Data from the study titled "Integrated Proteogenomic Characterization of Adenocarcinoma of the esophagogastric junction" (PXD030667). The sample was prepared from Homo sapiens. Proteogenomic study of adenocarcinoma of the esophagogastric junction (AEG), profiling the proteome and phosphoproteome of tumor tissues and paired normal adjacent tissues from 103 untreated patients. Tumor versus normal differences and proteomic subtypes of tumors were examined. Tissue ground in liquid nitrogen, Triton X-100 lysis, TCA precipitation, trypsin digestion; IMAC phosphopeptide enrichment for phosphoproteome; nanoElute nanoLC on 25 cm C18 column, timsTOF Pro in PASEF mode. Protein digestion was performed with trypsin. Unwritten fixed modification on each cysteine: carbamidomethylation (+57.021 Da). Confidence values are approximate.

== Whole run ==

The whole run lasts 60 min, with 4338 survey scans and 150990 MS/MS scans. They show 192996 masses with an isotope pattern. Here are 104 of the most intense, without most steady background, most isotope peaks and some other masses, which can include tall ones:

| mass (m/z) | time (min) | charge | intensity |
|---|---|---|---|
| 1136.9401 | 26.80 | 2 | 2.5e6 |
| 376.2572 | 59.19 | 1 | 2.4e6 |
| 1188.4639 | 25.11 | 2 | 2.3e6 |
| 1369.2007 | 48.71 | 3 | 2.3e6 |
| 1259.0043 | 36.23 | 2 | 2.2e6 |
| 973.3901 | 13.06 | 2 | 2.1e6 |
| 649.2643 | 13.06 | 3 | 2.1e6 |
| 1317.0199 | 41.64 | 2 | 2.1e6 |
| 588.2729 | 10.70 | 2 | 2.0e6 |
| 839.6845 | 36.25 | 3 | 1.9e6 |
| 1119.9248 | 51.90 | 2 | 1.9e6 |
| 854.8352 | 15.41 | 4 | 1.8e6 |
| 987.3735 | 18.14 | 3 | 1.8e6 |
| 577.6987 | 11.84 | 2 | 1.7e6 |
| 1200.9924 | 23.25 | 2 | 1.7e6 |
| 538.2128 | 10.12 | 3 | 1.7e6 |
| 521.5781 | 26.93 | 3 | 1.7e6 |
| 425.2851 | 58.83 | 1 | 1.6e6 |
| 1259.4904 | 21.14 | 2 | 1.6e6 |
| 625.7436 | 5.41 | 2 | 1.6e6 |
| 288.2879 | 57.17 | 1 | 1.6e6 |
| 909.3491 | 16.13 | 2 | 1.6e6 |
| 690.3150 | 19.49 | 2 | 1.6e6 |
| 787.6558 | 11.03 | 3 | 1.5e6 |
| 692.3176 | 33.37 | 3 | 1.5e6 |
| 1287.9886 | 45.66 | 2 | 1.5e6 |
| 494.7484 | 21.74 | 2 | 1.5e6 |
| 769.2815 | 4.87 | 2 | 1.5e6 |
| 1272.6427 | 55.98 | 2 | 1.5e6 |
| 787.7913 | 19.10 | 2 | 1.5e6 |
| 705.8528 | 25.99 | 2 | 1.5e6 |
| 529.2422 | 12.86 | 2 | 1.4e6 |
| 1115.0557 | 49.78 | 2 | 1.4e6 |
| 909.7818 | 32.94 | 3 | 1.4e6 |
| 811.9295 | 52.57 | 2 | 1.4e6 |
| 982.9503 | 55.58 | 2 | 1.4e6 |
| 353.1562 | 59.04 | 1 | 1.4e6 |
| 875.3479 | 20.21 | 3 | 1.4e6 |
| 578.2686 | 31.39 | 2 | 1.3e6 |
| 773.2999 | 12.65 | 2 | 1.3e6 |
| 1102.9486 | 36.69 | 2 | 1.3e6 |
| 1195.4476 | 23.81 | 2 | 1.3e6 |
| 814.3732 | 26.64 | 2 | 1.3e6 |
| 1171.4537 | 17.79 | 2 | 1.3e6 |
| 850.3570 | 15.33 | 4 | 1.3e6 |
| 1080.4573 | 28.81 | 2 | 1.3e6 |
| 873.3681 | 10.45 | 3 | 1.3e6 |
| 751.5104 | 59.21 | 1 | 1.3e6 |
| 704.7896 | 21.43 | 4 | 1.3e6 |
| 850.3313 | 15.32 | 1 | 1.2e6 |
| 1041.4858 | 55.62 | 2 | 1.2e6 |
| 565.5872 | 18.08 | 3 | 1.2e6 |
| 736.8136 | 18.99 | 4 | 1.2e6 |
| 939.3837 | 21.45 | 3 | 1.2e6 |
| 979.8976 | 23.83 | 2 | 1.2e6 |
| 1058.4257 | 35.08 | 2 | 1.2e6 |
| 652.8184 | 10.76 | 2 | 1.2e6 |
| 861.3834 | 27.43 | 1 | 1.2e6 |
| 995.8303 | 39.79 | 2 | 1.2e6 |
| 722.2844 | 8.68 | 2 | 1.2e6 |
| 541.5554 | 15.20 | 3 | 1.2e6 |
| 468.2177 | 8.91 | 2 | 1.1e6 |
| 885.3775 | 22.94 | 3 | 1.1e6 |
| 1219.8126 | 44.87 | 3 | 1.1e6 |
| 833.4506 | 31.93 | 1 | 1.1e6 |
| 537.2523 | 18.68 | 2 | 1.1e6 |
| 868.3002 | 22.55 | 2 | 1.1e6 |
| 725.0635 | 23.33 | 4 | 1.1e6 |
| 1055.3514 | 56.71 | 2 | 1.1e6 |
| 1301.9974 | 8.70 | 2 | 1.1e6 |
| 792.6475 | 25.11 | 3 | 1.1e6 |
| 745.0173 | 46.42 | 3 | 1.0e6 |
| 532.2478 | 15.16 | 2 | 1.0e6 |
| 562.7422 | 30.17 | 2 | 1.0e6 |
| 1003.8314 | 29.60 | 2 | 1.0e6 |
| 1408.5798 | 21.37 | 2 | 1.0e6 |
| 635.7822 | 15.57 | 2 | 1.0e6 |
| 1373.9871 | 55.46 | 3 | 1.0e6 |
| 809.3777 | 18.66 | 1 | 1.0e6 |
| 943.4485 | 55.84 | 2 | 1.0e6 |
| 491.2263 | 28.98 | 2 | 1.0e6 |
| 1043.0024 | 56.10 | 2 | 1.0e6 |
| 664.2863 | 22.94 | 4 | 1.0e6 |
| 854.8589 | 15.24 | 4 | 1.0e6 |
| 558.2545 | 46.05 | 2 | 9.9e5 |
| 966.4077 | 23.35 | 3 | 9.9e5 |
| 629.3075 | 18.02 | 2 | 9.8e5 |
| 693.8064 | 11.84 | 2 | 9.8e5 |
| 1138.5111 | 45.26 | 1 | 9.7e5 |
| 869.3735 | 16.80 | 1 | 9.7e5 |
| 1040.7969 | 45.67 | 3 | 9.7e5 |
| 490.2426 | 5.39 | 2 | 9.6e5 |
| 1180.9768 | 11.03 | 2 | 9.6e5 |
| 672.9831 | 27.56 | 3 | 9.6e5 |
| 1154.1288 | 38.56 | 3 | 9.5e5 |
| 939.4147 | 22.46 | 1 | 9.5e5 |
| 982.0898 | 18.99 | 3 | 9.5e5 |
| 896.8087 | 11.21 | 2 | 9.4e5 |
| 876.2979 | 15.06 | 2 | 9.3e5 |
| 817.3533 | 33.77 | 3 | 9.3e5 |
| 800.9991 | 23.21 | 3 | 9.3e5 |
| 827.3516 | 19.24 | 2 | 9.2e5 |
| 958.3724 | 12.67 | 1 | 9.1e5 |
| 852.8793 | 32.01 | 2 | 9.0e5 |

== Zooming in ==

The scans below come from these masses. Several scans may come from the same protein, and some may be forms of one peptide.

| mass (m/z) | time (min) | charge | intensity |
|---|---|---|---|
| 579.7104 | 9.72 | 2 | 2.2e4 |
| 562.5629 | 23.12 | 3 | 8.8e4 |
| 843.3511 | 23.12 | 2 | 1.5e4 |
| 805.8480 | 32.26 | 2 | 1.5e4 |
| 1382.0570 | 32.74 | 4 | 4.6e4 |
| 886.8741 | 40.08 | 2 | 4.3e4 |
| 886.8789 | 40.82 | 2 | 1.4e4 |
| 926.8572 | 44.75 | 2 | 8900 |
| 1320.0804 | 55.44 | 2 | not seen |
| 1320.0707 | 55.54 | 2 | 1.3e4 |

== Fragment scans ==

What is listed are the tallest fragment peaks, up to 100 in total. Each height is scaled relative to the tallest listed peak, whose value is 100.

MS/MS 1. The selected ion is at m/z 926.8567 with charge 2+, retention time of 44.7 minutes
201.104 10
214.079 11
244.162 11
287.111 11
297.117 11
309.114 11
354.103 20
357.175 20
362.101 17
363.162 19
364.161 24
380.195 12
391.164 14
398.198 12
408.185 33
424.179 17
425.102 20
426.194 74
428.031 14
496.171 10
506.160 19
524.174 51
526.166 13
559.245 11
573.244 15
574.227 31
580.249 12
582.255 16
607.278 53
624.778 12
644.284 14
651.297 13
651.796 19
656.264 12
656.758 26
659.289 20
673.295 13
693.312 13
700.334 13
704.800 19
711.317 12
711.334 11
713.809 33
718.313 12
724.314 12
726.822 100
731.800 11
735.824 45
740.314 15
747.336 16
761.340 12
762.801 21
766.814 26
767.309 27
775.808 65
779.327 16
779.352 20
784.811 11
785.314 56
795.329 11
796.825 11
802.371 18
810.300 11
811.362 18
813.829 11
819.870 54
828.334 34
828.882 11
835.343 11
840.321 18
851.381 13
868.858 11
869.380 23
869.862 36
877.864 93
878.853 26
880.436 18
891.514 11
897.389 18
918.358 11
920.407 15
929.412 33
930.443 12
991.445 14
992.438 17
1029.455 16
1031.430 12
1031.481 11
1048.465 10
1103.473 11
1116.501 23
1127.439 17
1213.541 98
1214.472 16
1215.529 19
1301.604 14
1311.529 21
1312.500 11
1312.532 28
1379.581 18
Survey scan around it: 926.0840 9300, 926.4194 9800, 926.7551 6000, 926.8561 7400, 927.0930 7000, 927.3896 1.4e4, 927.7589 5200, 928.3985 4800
Proposed sequence: VSS(ph)TSPSTGEHELS(ph)AGF, medium / VS(ph)STSPSTGEHELS(ph)AGF, very low / VSSTS(ph)PSTGEHELS(ph)AGF, very low
Source protein: C-C chemokine receptor type 1 (CCR1, P32246)
Annotated peaks, assuming the first:
* 574.227 = y5+
* 840.321 = y7+ +HE
* 1127.439 = y10+ +TGE
* 1214.472 = y11+ +S
* 1311.529 = y12+ +P
* 656.264 = y12++
* 354.103 = b3+ +VSS(ph)
* 363.162 = y4-H3PO4+
* 1029.455 = y10-H3PO4+
* 1116.501 = y11-H3PO4+
* 1213.541 = y12-H3PO4+
* 607.278 = y12-H3PO4++
* 784.811 = y15-H3PO4++
* 828.334 = y16-H3PO4++
* 357.175 = b4-H3PO4+
* 524.174 = b5-H2O+
* 766.814 = b15-H3PO4++
* 795.329 = b16-H3PO4++
* 877.864 = precursor-H3PO4++
* 380.195 = int. HEL
* 767.309 = b15-H3PO4++ M+1
* 1312.532 = y12+ M+1

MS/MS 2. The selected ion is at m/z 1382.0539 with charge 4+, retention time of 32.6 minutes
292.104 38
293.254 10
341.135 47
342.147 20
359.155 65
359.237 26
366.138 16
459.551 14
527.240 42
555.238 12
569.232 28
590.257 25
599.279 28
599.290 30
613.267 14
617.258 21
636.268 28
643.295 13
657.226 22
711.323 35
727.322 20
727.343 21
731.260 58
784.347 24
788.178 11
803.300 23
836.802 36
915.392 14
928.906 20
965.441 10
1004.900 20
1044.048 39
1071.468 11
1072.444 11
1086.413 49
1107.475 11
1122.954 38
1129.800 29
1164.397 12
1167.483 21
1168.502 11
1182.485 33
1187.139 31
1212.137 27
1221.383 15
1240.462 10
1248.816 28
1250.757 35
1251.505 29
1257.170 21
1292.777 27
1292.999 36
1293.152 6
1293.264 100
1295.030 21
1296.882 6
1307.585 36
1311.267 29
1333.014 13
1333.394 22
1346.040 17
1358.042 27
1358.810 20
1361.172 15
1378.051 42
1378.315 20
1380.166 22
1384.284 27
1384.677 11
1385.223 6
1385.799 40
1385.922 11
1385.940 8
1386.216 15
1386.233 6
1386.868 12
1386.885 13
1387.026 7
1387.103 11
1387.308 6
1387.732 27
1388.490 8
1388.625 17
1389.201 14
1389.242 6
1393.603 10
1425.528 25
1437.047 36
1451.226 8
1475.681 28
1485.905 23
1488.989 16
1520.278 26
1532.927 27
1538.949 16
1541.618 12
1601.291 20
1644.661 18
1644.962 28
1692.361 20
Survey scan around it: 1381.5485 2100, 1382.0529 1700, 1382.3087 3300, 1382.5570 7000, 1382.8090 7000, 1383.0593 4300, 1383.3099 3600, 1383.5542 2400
Proposed sequence: no reliable match

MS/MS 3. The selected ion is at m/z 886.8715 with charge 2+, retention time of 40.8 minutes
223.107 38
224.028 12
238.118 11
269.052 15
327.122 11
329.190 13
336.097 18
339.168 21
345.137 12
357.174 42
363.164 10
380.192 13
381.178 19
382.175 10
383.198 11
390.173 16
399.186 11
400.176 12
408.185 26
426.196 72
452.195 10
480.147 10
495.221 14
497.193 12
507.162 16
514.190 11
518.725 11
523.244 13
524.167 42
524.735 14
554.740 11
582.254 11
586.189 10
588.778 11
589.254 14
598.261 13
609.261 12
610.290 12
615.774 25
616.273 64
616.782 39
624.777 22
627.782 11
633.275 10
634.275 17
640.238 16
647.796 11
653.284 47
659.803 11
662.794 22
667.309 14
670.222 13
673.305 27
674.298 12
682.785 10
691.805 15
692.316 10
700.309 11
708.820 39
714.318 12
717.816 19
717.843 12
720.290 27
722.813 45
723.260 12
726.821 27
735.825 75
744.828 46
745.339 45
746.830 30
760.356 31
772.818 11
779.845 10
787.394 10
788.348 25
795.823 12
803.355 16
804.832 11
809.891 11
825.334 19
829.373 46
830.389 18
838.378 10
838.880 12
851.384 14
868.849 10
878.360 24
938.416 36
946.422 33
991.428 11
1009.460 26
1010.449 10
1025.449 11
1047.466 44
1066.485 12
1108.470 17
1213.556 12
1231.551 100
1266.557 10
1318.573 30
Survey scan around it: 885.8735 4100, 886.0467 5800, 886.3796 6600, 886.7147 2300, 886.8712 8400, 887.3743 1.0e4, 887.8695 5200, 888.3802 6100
Proposed sequence: VSS(ph)TSPSTGEHELSAGF, medium / VS(ph)STSPSTGEHELSAGF, very low / VSSTS(ph)PSTGEHELSAGF, very low
Source protein: C-C chemokine receptor type 1 (CCR1, P32246)
Annotated peaks, assuming the first:
* 223.107 = y2+ +GF
* 381.178 = y4+ +SA
* 760.356 = y7+ +HEL
* 946.422 = y9+ +GE
* 1047.466 = y10+ +T
* 1231.551 = y12+ +PS
* 616.273 = y12++
* 1318.573 = y13+ +S
* 659.803 = y13++
* 640.238 = b12++
* 363.164 = y4-H2O+
* 1213.556 = y12-H2O+
* 744.828 = y15-H3PO4++
* 788.348 = y16-H3PO4++
* 336.097 = b3-H2O+
* 357.174 = b4-H3PO4+
* 524.167 = b5-H2O+
* 647.796 = b13-H3PO4++
* 726.821 = b15-H3PO4++
* 878.360 = precursor-NH3++
* 380.192 = int. HEL
* 609.261 = int. PSTGEH

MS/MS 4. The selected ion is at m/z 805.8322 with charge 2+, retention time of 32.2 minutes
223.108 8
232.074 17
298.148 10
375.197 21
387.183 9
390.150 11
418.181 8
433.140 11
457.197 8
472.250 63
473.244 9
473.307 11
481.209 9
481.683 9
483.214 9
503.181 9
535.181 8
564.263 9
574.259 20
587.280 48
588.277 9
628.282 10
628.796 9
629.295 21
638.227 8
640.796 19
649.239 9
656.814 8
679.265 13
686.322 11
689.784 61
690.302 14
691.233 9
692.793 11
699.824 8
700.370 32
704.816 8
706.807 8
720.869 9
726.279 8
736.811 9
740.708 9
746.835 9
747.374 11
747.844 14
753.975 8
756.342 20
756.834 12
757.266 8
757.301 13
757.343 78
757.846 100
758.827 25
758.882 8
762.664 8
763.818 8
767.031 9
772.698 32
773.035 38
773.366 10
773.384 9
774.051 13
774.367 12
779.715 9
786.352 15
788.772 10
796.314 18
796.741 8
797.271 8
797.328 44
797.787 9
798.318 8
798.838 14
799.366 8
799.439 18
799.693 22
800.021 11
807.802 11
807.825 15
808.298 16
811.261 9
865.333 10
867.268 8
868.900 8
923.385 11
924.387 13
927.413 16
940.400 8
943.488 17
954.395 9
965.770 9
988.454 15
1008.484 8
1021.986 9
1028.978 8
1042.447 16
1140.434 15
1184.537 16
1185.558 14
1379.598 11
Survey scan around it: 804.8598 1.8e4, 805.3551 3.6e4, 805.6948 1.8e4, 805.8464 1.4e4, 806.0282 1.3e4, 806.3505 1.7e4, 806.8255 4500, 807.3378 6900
Proposed sequence: SGGGAGS(ph)NGSVLDPAER, medium / S(ph)GGGAGSNGSVLDPAER, very low
Source protein: Isoform 2 of Plectin (PLEC, Q15149-2) (or a close relative)
Annotated peaks, assuming the first:
* 375.197 = y3+ +AER
* 472.250 = y4+ +P
* 587.280 = y5+ +D
* 700.370 = y6+ +L
* 799.439 = y7+ +V
* 943.488 = y9+ +GS
* 797.328 = precursor-NH3++

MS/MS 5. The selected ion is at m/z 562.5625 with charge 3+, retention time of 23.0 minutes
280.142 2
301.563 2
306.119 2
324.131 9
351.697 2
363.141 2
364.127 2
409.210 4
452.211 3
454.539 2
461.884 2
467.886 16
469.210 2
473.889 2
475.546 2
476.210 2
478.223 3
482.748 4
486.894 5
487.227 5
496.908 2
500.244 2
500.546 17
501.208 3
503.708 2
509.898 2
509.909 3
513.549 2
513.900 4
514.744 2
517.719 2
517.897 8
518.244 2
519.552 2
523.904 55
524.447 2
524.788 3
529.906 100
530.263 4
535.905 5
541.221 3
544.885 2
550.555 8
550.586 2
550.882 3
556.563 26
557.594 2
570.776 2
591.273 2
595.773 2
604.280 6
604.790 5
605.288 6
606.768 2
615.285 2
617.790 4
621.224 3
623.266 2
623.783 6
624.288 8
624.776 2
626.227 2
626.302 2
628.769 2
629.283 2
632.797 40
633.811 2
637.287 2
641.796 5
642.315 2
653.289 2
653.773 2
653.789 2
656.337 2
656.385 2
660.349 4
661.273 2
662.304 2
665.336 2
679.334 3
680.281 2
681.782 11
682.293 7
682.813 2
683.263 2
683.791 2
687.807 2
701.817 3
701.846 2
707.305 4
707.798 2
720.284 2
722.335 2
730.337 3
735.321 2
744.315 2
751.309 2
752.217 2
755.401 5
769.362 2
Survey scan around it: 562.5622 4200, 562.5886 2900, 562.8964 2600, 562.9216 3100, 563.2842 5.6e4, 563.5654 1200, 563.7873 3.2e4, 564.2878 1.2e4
Proposed sequence: EGHGS(ph)SSFDRELER, low / EGHGSS(ph)SFDRELER, very low / EGHGSSS(ph)FDRELER, very low
Source protein: Pre-mRNA-splicing factor 38B (PRPF38B, Q5VTL8)
Annotated peaks, assuming the first:
* 351.697 = y5++
* 409.210 = y6++ +D
* 482.748 = y7++ +F
* 653.289 = y10++ +S(ph)SS
* 681.782 = y11++ +G
* 500.546 = y12+++ +H
* 519.552 = y13+++ +G
* 324.131 = b3+ +EGH
* 604.280 = y10-H3PO4++
* 632.797 = y11-H3PO4++
* 306.119 = b3-H2O+
* 363.141 = b4-H2O+
* 626.227 = b11-H2O++
* 683.263 = b12-NH3++
* 707.305 = b13-H3PO4++
* 529.906 = precursor-H3PO4+++
* 556.563 = precursor-H2O+++
* 653.789 = y10++ M+1

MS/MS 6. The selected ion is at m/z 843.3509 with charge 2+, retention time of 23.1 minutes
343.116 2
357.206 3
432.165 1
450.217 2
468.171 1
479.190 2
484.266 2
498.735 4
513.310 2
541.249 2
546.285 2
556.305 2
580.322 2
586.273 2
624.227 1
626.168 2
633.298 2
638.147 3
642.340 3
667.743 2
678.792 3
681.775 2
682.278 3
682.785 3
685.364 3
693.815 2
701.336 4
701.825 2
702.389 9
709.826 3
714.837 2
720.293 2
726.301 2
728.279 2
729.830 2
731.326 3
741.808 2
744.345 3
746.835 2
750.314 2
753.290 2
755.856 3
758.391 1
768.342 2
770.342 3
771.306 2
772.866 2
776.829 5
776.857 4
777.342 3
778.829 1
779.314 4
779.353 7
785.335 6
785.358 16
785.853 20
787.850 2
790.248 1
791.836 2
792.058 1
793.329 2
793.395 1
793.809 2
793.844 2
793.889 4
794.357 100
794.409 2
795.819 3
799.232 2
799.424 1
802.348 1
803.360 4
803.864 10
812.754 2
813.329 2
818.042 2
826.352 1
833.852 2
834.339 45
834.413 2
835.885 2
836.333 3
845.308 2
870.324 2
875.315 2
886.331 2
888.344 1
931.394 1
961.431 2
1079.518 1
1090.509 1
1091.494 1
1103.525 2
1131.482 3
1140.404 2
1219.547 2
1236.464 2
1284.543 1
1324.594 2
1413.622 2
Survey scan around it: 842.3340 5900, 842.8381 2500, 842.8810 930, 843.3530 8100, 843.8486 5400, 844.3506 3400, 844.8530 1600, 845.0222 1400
Proposed sequence: EGHGSSS(ph)FDRELER, medium / EGHGSS(ph)SFDRELER, very low / EGHGS(ph)SSFDRELER, very low
Source protein: Pre-mRNA-splicing factor 38B (PRPF38B, Q5VTL8)
Annotated peaks, assuming the first:
* 546.285 = y4+
* 702.389 = y5+ +R
* 1131.482 = y8+ +S(ph)FD
* 681.775 = y11++ +GSS
* 750.314 = y12++ +H
* 778.829 = y13++ +G
* 1140.404 = b10+
* 685.364 = y5-NH3+
* 701.336 = y12-H3PO4++
* 741.808 = y12-NH3++
* 729.830 = y13-H3PO4++
* 624.227 = b7-H3PO4+
* 771.306 = b8-H3PO4+
* 886.331 = b9-H3PO4+
* 1284.543 = b12-H3PO4+
* 1413.622 = b13-H3PO4+
* 794.357 = precursor-H3PO4++
* 834.339 = precursor-H2O++
* 682.278 = y11++ M+1
* 682.785 = y11++ M+2

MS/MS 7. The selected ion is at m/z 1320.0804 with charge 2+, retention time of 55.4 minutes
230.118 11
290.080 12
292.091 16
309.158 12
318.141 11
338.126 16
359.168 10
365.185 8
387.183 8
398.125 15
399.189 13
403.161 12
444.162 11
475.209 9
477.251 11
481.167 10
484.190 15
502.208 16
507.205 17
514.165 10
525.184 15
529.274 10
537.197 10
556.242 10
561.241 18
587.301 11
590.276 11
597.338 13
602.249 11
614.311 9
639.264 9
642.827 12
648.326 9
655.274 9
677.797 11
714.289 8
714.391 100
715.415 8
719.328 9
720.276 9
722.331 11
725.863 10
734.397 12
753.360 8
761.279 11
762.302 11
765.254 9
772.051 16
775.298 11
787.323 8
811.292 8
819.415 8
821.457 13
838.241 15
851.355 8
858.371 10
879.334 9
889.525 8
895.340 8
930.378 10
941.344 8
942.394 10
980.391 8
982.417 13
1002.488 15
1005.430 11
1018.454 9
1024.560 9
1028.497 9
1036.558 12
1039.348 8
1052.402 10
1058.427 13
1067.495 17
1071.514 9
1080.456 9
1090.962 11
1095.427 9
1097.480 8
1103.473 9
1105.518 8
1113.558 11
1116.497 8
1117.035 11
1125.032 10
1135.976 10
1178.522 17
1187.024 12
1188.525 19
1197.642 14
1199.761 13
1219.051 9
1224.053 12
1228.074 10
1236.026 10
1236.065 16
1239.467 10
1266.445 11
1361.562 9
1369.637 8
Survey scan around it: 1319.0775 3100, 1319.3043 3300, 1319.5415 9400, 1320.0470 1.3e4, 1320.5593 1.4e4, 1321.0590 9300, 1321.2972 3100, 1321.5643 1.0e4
Proposed sequence: AVSEDVSNGSSGS(ph)PSPGDTLPWNLGK as its M+1 isotope, very low / AVSEDVSNGSSGSPS(ph)PGDTLPWNLGK as its M+1 isotope, very low
Source protein: Isoform 2 of Plectin (PLEC, Q15149-2) (or a close relative), if the peptide is right
Annotated peaks, assuming the first:
* 714.391 = y6+
* 1197.642 = y11+
* 387.183 = b4+
* 502.208 = b5+ +D
* 725.863 = y14-H3PO4++
* 1239.467 = b13-H2O+

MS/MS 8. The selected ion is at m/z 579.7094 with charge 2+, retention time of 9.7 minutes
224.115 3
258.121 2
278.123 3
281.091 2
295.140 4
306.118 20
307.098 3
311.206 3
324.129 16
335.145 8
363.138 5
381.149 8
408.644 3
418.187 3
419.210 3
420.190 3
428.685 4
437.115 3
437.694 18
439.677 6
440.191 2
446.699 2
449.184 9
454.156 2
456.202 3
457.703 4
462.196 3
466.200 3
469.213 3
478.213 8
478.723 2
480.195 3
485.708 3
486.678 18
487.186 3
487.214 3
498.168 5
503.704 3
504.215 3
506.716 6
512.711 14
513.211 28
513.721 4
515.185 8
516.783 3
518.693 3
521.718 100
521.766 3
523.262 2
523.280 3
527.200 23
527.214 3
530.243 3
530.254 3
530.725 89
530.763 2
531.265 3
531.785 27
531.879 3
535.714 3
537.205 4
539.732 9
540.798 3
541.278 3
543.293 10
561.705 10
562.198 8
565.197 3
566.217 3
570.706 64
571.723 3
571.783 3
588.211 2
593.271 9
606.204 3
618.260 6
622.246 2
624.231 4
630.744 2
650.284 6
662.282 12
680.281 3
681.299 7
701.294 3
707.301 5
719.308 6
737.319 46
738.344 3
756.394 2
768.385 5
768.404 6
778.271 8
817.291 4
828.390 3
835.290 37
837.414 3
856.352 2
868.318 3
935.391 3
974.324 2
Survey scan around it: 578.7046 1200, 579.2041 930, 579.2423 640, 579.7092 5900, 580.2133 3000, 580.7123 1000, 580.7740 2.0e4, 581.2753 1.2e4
Proposed sequence: EGHGSSS(ph)FDR, low / EGHGSS(ph)SFDR, low / EGHGS(ph)SSFDR, very low
Source protein: Pre-mRNA-splicing factor 38B (PRPF38B, Q5VTL8)
Annotated peaks, assuming the first:
* 778.271 = y6+
* 835.290 = y7+ +G
* 486.678 = y8++ +H
* 515.185 = y9++ +G
* 324.129 = b3+ +EGH
* 381.149 = b4+ +G
* 737.319 = y7-H3PO4+
* 437.694 = y8-H3PO4++
* 466.200 = y9-H3PO4++
* 306.118 = b3-H2O+
* 363.138 = b4-H2O+
* 537.205 = b6-H2O+
* 624.231 = b7-H3PO4+
* 530.725 = precursor-H3PO4++
* 570.706 = precursor-H2O++

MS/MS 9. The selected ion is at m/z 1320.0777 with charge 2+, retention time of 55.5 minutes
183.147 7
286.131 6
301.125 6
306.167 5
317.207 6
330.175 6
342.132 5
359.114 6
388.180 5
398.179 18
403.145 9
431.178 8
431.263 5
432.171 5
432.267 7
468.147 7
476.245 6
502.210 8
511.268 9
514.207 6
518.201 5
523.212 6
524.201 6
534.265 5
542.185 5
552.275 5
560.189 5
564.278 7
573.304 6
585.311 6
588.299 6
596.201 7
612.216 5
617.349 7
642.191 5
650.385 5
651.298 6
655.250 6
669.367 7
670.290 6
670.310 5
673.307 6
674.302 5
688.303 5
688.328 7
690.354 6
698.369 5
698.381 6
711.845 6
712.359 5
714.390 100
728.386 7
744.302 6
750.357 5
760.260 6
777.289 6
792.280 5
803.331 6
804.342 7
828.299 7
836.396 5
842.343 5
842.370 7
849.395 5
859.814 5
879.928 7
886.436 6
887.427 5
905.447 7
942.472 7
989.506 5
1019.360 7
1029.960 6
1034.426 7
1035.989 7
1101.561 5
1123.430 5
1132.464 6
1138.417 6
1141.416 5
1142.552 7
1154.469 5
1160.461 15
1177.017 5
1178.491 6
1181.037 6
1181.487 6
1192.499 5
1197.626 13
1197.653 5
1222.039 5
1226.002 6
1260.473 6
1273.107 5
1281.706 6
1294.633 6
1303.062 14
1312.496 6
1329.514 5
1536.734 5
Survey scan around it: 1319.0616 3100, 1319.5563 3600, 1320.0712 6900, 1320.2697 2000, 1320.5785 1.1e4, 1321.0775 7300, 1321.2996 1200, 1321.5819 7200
Proposed sequence: AVSEDVSN(deam)GS(ph)SGSPSPGDTLPWNLGK, low / AVSEDVSNGSSGSPS(ph)PGDTLPWNLGK as its M+1 isotope, very low / AVSEDVSNGSSGS(ph)PSPGDTLPWNLGK as its M+1 isotope, very low
Source protein: Isoform 2 of Plectin (PLEC, Q15149-2) (or a close relative)
Annotated peaks, assuming the first:
* 431.263 = y4+
* 617.349 = y5+ +W
* 714.390 = y6+ +P
* 1197.626 = y11+
* 502.210 = b5+
* 688.303 = b7+ +VS
* 803.331 = b8+ +N(deam)
* 1226.002 = y24-H2O++
* 670.310 = b7-H2O+
* 842.343 = b9-H2O+
* 1160.461 = b13-H3PO4+
* 398.179 = int. PWN
* 431.178 = int. VSED
* 511.268 = int. LPWN

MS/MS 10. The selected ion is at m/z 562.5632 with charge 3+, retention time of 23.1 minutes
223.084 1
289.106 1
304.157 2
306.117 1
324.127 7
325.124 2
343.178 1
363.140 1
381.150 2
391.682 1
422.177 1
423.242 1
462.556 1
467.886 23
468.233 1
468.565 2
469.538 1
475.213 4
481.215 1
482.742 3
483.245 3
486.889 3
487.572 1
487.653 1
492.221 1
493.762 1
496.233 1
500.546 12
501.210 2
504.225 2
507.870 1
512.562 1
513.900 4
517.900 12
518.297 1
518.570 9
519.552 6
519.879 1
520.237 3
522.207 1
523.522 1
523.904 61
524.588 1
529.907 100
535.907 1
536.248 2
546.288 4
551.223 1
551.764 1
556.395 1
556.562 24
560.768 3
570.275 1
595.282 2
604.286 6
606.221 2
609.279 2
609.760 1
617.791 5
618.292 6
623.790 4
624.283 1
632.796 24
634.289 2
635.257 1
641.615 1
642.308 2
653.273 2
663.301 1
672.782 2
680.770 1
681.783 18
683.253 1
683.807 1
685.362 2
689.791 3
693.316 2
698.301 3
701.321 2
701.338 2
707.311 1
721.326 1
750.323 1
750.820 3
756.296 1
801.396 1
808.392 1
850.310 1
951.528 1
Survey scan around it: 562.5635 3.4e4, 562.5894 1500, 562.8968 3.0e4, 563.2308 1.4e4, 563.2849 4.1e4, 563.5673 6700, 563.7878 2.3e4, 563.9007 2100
Proposed sequence: EGHGSS(ph)SFDRELER, low / EGHGSSS(ph)FDRELER, very low
Source protein: Pre-mRNA-splicing factor 38B (PRPF38B, Q5VTL8)
Annotated peaks, assuming the first:
* 304.157 = y2+ +ER
* 546.288 = y4+ +EL
* 482.742 = y7++ +FDR
* 609.760 = y9++ +S(ph)S
* 653.273 = y10++ +S
* 681.783 = y11++ +G
* 750.323 = y12++ +H
* 500.546 = y12+++
* 519.552 = y13+++ +G
* 324.127 = b3+ +EGH
* 381.150 = b4+ +G
* 756.296 = b13++
* 685.362 = y5-NH3+
* 343.178 = y5-NH3++
* 560.768 = y9-H3PO4++
* 604.286 = y10-H3PO4++
* 632.796 = y11-H3PO4++
* 672.782 = y11-H2O++
* 701.321 = y12-H3PO4++
* 306.117 = b3-H2O+
* 363.140 = b4-H2O+
* 683.253 = b12-NH3++
* 707.311 = b13-H3PO4++
* 529.907 = precursor-H3PO4+++
* 556.562 = precursor-H2O+++
* 483.245 = y7++ M+1

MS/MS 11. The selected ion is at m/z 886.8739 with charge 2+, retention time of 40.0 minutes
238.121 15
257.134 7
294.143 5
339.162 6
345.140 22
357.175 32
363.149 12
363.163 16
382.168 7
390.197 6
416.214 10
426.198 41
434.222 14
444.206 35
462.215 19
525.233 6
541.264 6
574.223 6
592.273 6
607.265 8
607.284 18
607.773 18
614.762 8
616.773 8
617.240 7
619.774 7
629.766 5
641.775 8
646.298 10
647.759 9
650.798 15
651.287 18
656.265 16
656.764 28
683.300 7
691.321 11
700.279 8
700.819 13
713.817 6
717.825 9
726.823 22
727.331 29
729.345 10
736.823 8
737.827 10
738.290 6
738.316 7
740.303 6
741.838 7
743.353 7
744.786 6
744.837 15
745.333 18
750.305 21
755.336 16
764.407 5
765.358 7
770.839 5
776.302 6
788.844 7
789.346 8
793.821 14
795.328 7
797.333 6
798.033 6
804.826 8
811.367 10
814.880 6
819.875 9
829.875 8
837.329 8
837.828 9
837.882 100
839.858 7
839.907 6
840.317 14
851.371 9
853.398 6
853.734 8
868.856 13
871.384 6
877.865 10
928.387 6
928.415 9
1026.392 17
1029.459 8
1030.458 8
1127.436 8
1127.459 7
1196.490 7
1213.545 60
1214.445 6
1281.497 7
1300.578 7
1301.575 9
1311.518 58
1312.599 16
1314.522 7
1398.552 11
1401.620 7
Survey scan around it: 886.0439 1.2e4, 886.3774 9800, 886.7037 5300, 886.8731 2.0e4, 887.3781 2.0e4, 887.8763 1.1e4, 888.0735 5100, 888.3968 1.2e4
Proposed sequence: VSSTSPSTGEHELS(ph)AGF, high
Source protein: C-C chemokine receptor type 1 (CCR1, P32246)
Annotated peaks:
* 294.143 = y3+ +AGF
* 574.223 = y5+ +LS(ph)
* 840.317 = y7+ +HE
* 1026.392 = y9+ +GE
* 1127.436 = y10+ +T
* 1311.518 = y12+ +PS
* 656.265 = y12++
* 1398.552 = y13+ +S
* 750.305 = y14++ +T
* 793.821 = y15++ +S
* 837.329 = y16++ +S
* 462.215 = b5+
* 646.298 = b7+ +PS
* 1312.599 = b13+
* 740.303 = b14++ +S(ph)
* 363.163 = y4-H3PO4+
* 871.384 = y8-H3PO4+
* 928.415 = y9-H3PO4+
* 1029.459 = y10-H3PO4+
* 1213.545 = y12-H3PO4+
* 607.284 = y12-H3PO4++
* 1300.578 = y13-H3PO4+
* 650.798 = y13-H3PO4++
* 1401.620 = y14-H3PO4+
* 744.837 = y15-H3PO4++
* 357.175 = b4-H2O+
* 444.206 = b5-H2O+
* 541.264 = b6-H2O+
* 729.345 = b8-H2O+
* 691.321 = b14-H3PO4++
* 726.823 = b15-H3PO4++
* 755.336 = b16-H3PO4++
* 795.328 = b16-H2O++
* 434.222 = a5+
* 837.882 = precursor-H3PO4++
* 877.865 = precursor-H2O++
* 363.149 = int. SSTS
* 727.331 = b15-H3PO4++ M+1
* 745.333 = y15-H3PO4++ M+1
* 837.828 = y16++ M+1
* 1030.458 = y10-H3PO4+ M+1
* 1301.575 = y13-H3PO4+ M+1

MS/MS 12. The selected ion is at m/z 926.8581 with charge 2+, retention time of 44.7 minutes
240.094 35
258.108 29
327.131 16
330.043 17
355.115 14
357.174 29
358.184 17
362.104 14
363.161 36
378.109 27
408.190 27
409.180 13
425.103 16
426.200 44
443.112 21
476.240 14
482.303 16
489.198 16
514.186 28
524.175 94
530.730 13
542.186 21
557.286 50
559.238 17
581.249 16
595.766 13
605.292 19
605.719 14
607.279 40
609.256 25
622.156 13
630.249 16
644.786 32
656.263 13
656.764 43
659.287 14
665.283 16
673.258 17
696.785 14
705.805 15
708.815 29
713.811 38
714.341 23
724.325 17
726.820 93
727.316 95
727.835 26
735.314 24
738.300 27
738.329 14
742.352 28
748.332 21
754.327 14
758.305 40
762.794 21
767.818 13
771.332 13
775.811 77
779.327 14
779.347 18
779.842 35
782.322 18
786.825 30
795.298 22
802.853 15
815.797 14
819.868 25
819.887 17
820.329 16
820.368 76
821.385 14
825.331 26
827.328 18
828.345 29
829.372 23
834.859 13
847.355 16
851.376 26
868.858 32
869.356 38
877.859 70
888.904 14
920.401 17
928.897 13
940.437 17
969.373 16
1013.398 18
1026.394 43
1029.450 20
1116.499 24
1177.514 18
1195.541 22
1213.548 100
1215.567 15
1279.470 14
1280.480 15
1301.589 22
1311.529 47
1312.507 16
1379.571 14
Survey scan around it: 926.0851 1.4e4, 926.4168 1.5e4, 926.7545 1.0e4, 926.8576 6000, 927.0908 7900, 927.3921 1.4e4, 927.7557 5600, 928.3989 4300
Proposed sequence: VSS(ph)TSPSTGEHELS(ph)AGF, low / VS(ph)STSPSTGEHELS(ph)AGF, low / VSSTS(ph)PSTGEHELS(ph)AGF, very low
Source protein: C-C chemokine receptor type 1 (CCR1, P32246)
Annotated peaks, assuming the first:
* 969.373 = y8+
* 1026.394 = y9+ +G
* 1311.529 = y12+ +PST
* 656.263 = y12++
* 542.186 = b5+
* 827.328 = b8+ +PST
* 1013.398 = b10+ +GE
* 1279.470 = b12+ +HE
* 696.785 = b13++ +L
* 815.797 = b15++ +S(ph)A
* 363.161 = y4-H3PO4+
* 605.292 = y6-H3PO4+
* 742.352 = y7-H3PO4+
* 1029.450 = y10-H3PO4+
* 1116.499 = y11-H3PO4+
* 1213.548 = y12-H3PO4+
* 607.279 = y12-H3PO4++
* 828.345 = y16-H3PO4++
* 357.174 = b4-H3PO4+
* 524.175 = b5-H2O+
* 877.859 = precursor-H3PO4++
* 1280.480 = b12+ M+1

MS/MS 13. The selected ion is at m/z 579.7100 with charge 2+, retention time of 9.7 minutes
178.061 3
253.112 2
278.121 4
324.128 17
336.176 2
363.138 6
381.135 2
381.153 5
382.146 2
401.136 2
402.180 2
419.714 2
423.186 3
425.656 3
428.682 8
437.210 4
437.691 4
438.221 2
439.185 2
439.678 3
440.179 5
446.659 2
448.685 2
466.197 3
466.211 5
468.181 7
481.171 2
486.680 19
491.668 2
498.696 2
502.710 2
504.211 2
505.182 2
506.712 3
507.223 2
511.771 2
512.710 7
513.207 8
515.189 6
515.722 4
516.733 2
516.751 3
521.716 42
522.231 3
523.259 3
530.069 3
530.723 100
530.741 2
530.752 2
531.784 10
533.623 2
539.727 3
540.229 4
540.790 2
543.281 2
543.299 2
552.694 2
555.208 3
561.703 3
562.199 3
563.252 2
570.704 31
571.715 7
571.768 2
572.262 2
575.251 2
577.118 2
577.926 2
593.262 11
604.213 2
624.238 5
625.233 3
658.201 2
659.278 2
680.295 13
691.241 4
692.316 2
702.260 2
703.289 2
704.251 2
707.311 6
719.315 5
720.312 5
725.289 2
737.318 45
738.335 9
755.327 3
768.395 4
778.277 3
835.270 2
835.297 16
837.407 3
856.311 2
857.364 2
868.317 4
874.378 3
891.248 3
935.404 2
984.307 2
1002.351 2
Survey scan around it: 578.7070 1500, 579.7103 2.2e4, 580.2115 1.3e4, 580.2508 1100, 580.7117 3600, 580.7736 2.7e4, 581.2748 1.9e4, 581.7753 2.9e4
Proposed sequence: EGHGSSS(ph)FDR, fairly high / EGHGSS(ph)SFDR, very low
Source protein: Pre-mRNA-splicing factor 38B (PRPF38B, Q5VTL8)
Annotated peaks, assuming the first:
* 437.210 = y3+ +FDR
* 604.213 = y4+ +S(ph)
* 691.241 = y5+ +S
* 778.277 = y6+ +S
* 835.297 = y7+ +G
* 486.680 = y8++ +H
* 515.189 = y9++ +G
* 324.128 = b3+ +EGH
* 381.153 = b4+ +G
* 468.181 = b5+ +S
* 555.208 = b6+ +S
* 984.307 = b9+ +S(ph)FD
* 593.262 = y5-H3PO4+
* 680.295 = y6-H3PO4+
* 737.318 = y7-H3PO4+
* 874.378 = y8-H3PO4+
* 437.691 = y8-H3PO4++
* 466.211 = y9-H3PO4++
* 363.138 = b4-H2O+
* 624.238 = b7-H3PO4+
* 530.723 = precursor-H3PO4++
* 570.704 = precursor-H2O++

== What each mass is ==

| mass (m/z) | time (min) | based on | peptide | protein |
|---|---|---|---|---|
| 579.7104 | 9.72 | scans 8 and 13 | EGHGSSS(ph)FDR (site uncertain) | PRPF38B |
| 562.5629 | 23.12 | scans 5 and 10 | EGHGSS(ph)SFDRELER (site uncertain) | PRPF38B |
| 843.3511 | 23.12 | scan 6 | EGHGSSS(ph)FDRELER (site uncertain) | PRPF38B |
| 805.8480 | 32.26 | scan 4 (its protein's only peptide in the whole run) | SGGGAGS(ph)NGSVLDPAER (site uncertain) | PLEC (or a close relative) (rests on one peptide) |
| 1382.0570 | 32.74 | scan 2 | no label | - |
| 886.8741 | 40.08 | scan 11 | VSSTSPSTGEHELS(ph)AGF | CCR1 |
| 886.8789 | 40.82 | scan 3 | VSS(ph)TSPSTGEHELSAGF (site uncertain) | CCR1 |
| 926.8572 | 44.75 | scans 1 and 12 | VSS(ph)TSPSTGEHELS(ph)AGF (site uncertain) | CCR1 |
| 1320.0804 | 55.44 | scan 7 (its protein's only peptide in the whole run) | AVSEDVSNGSSGS(ph)PSPGDTLPWNLGK as its M+1 isotope (only a guess) | PLEC (or a close relative), if the peptide is right (rests on one peptide) |
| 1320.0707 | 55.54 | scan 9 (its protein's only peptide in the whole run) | AVSEDVSN(deam)GS(ph)SGSPSPGDTLPWNLGK (modification uncertain) | PLEC (or a close relative) (rests on one peptide) |

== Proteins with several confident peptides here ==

- Scans 4 and 9: 2 peptides of Isoform 2 of Plectin (PLEC, Q15149-2). These scans cover residues 10-35 and 42-58 of its 4574 residues. Each could also come from a close relative. Scan 7 may belong here too.
- Scans 5, 6, 8, 10 and 13: 2 peptides of Pre-mRNA-splicing factor 38B (PRPF38B, Q5VTL8). These scans cover residues 284-297 of its 546 residues.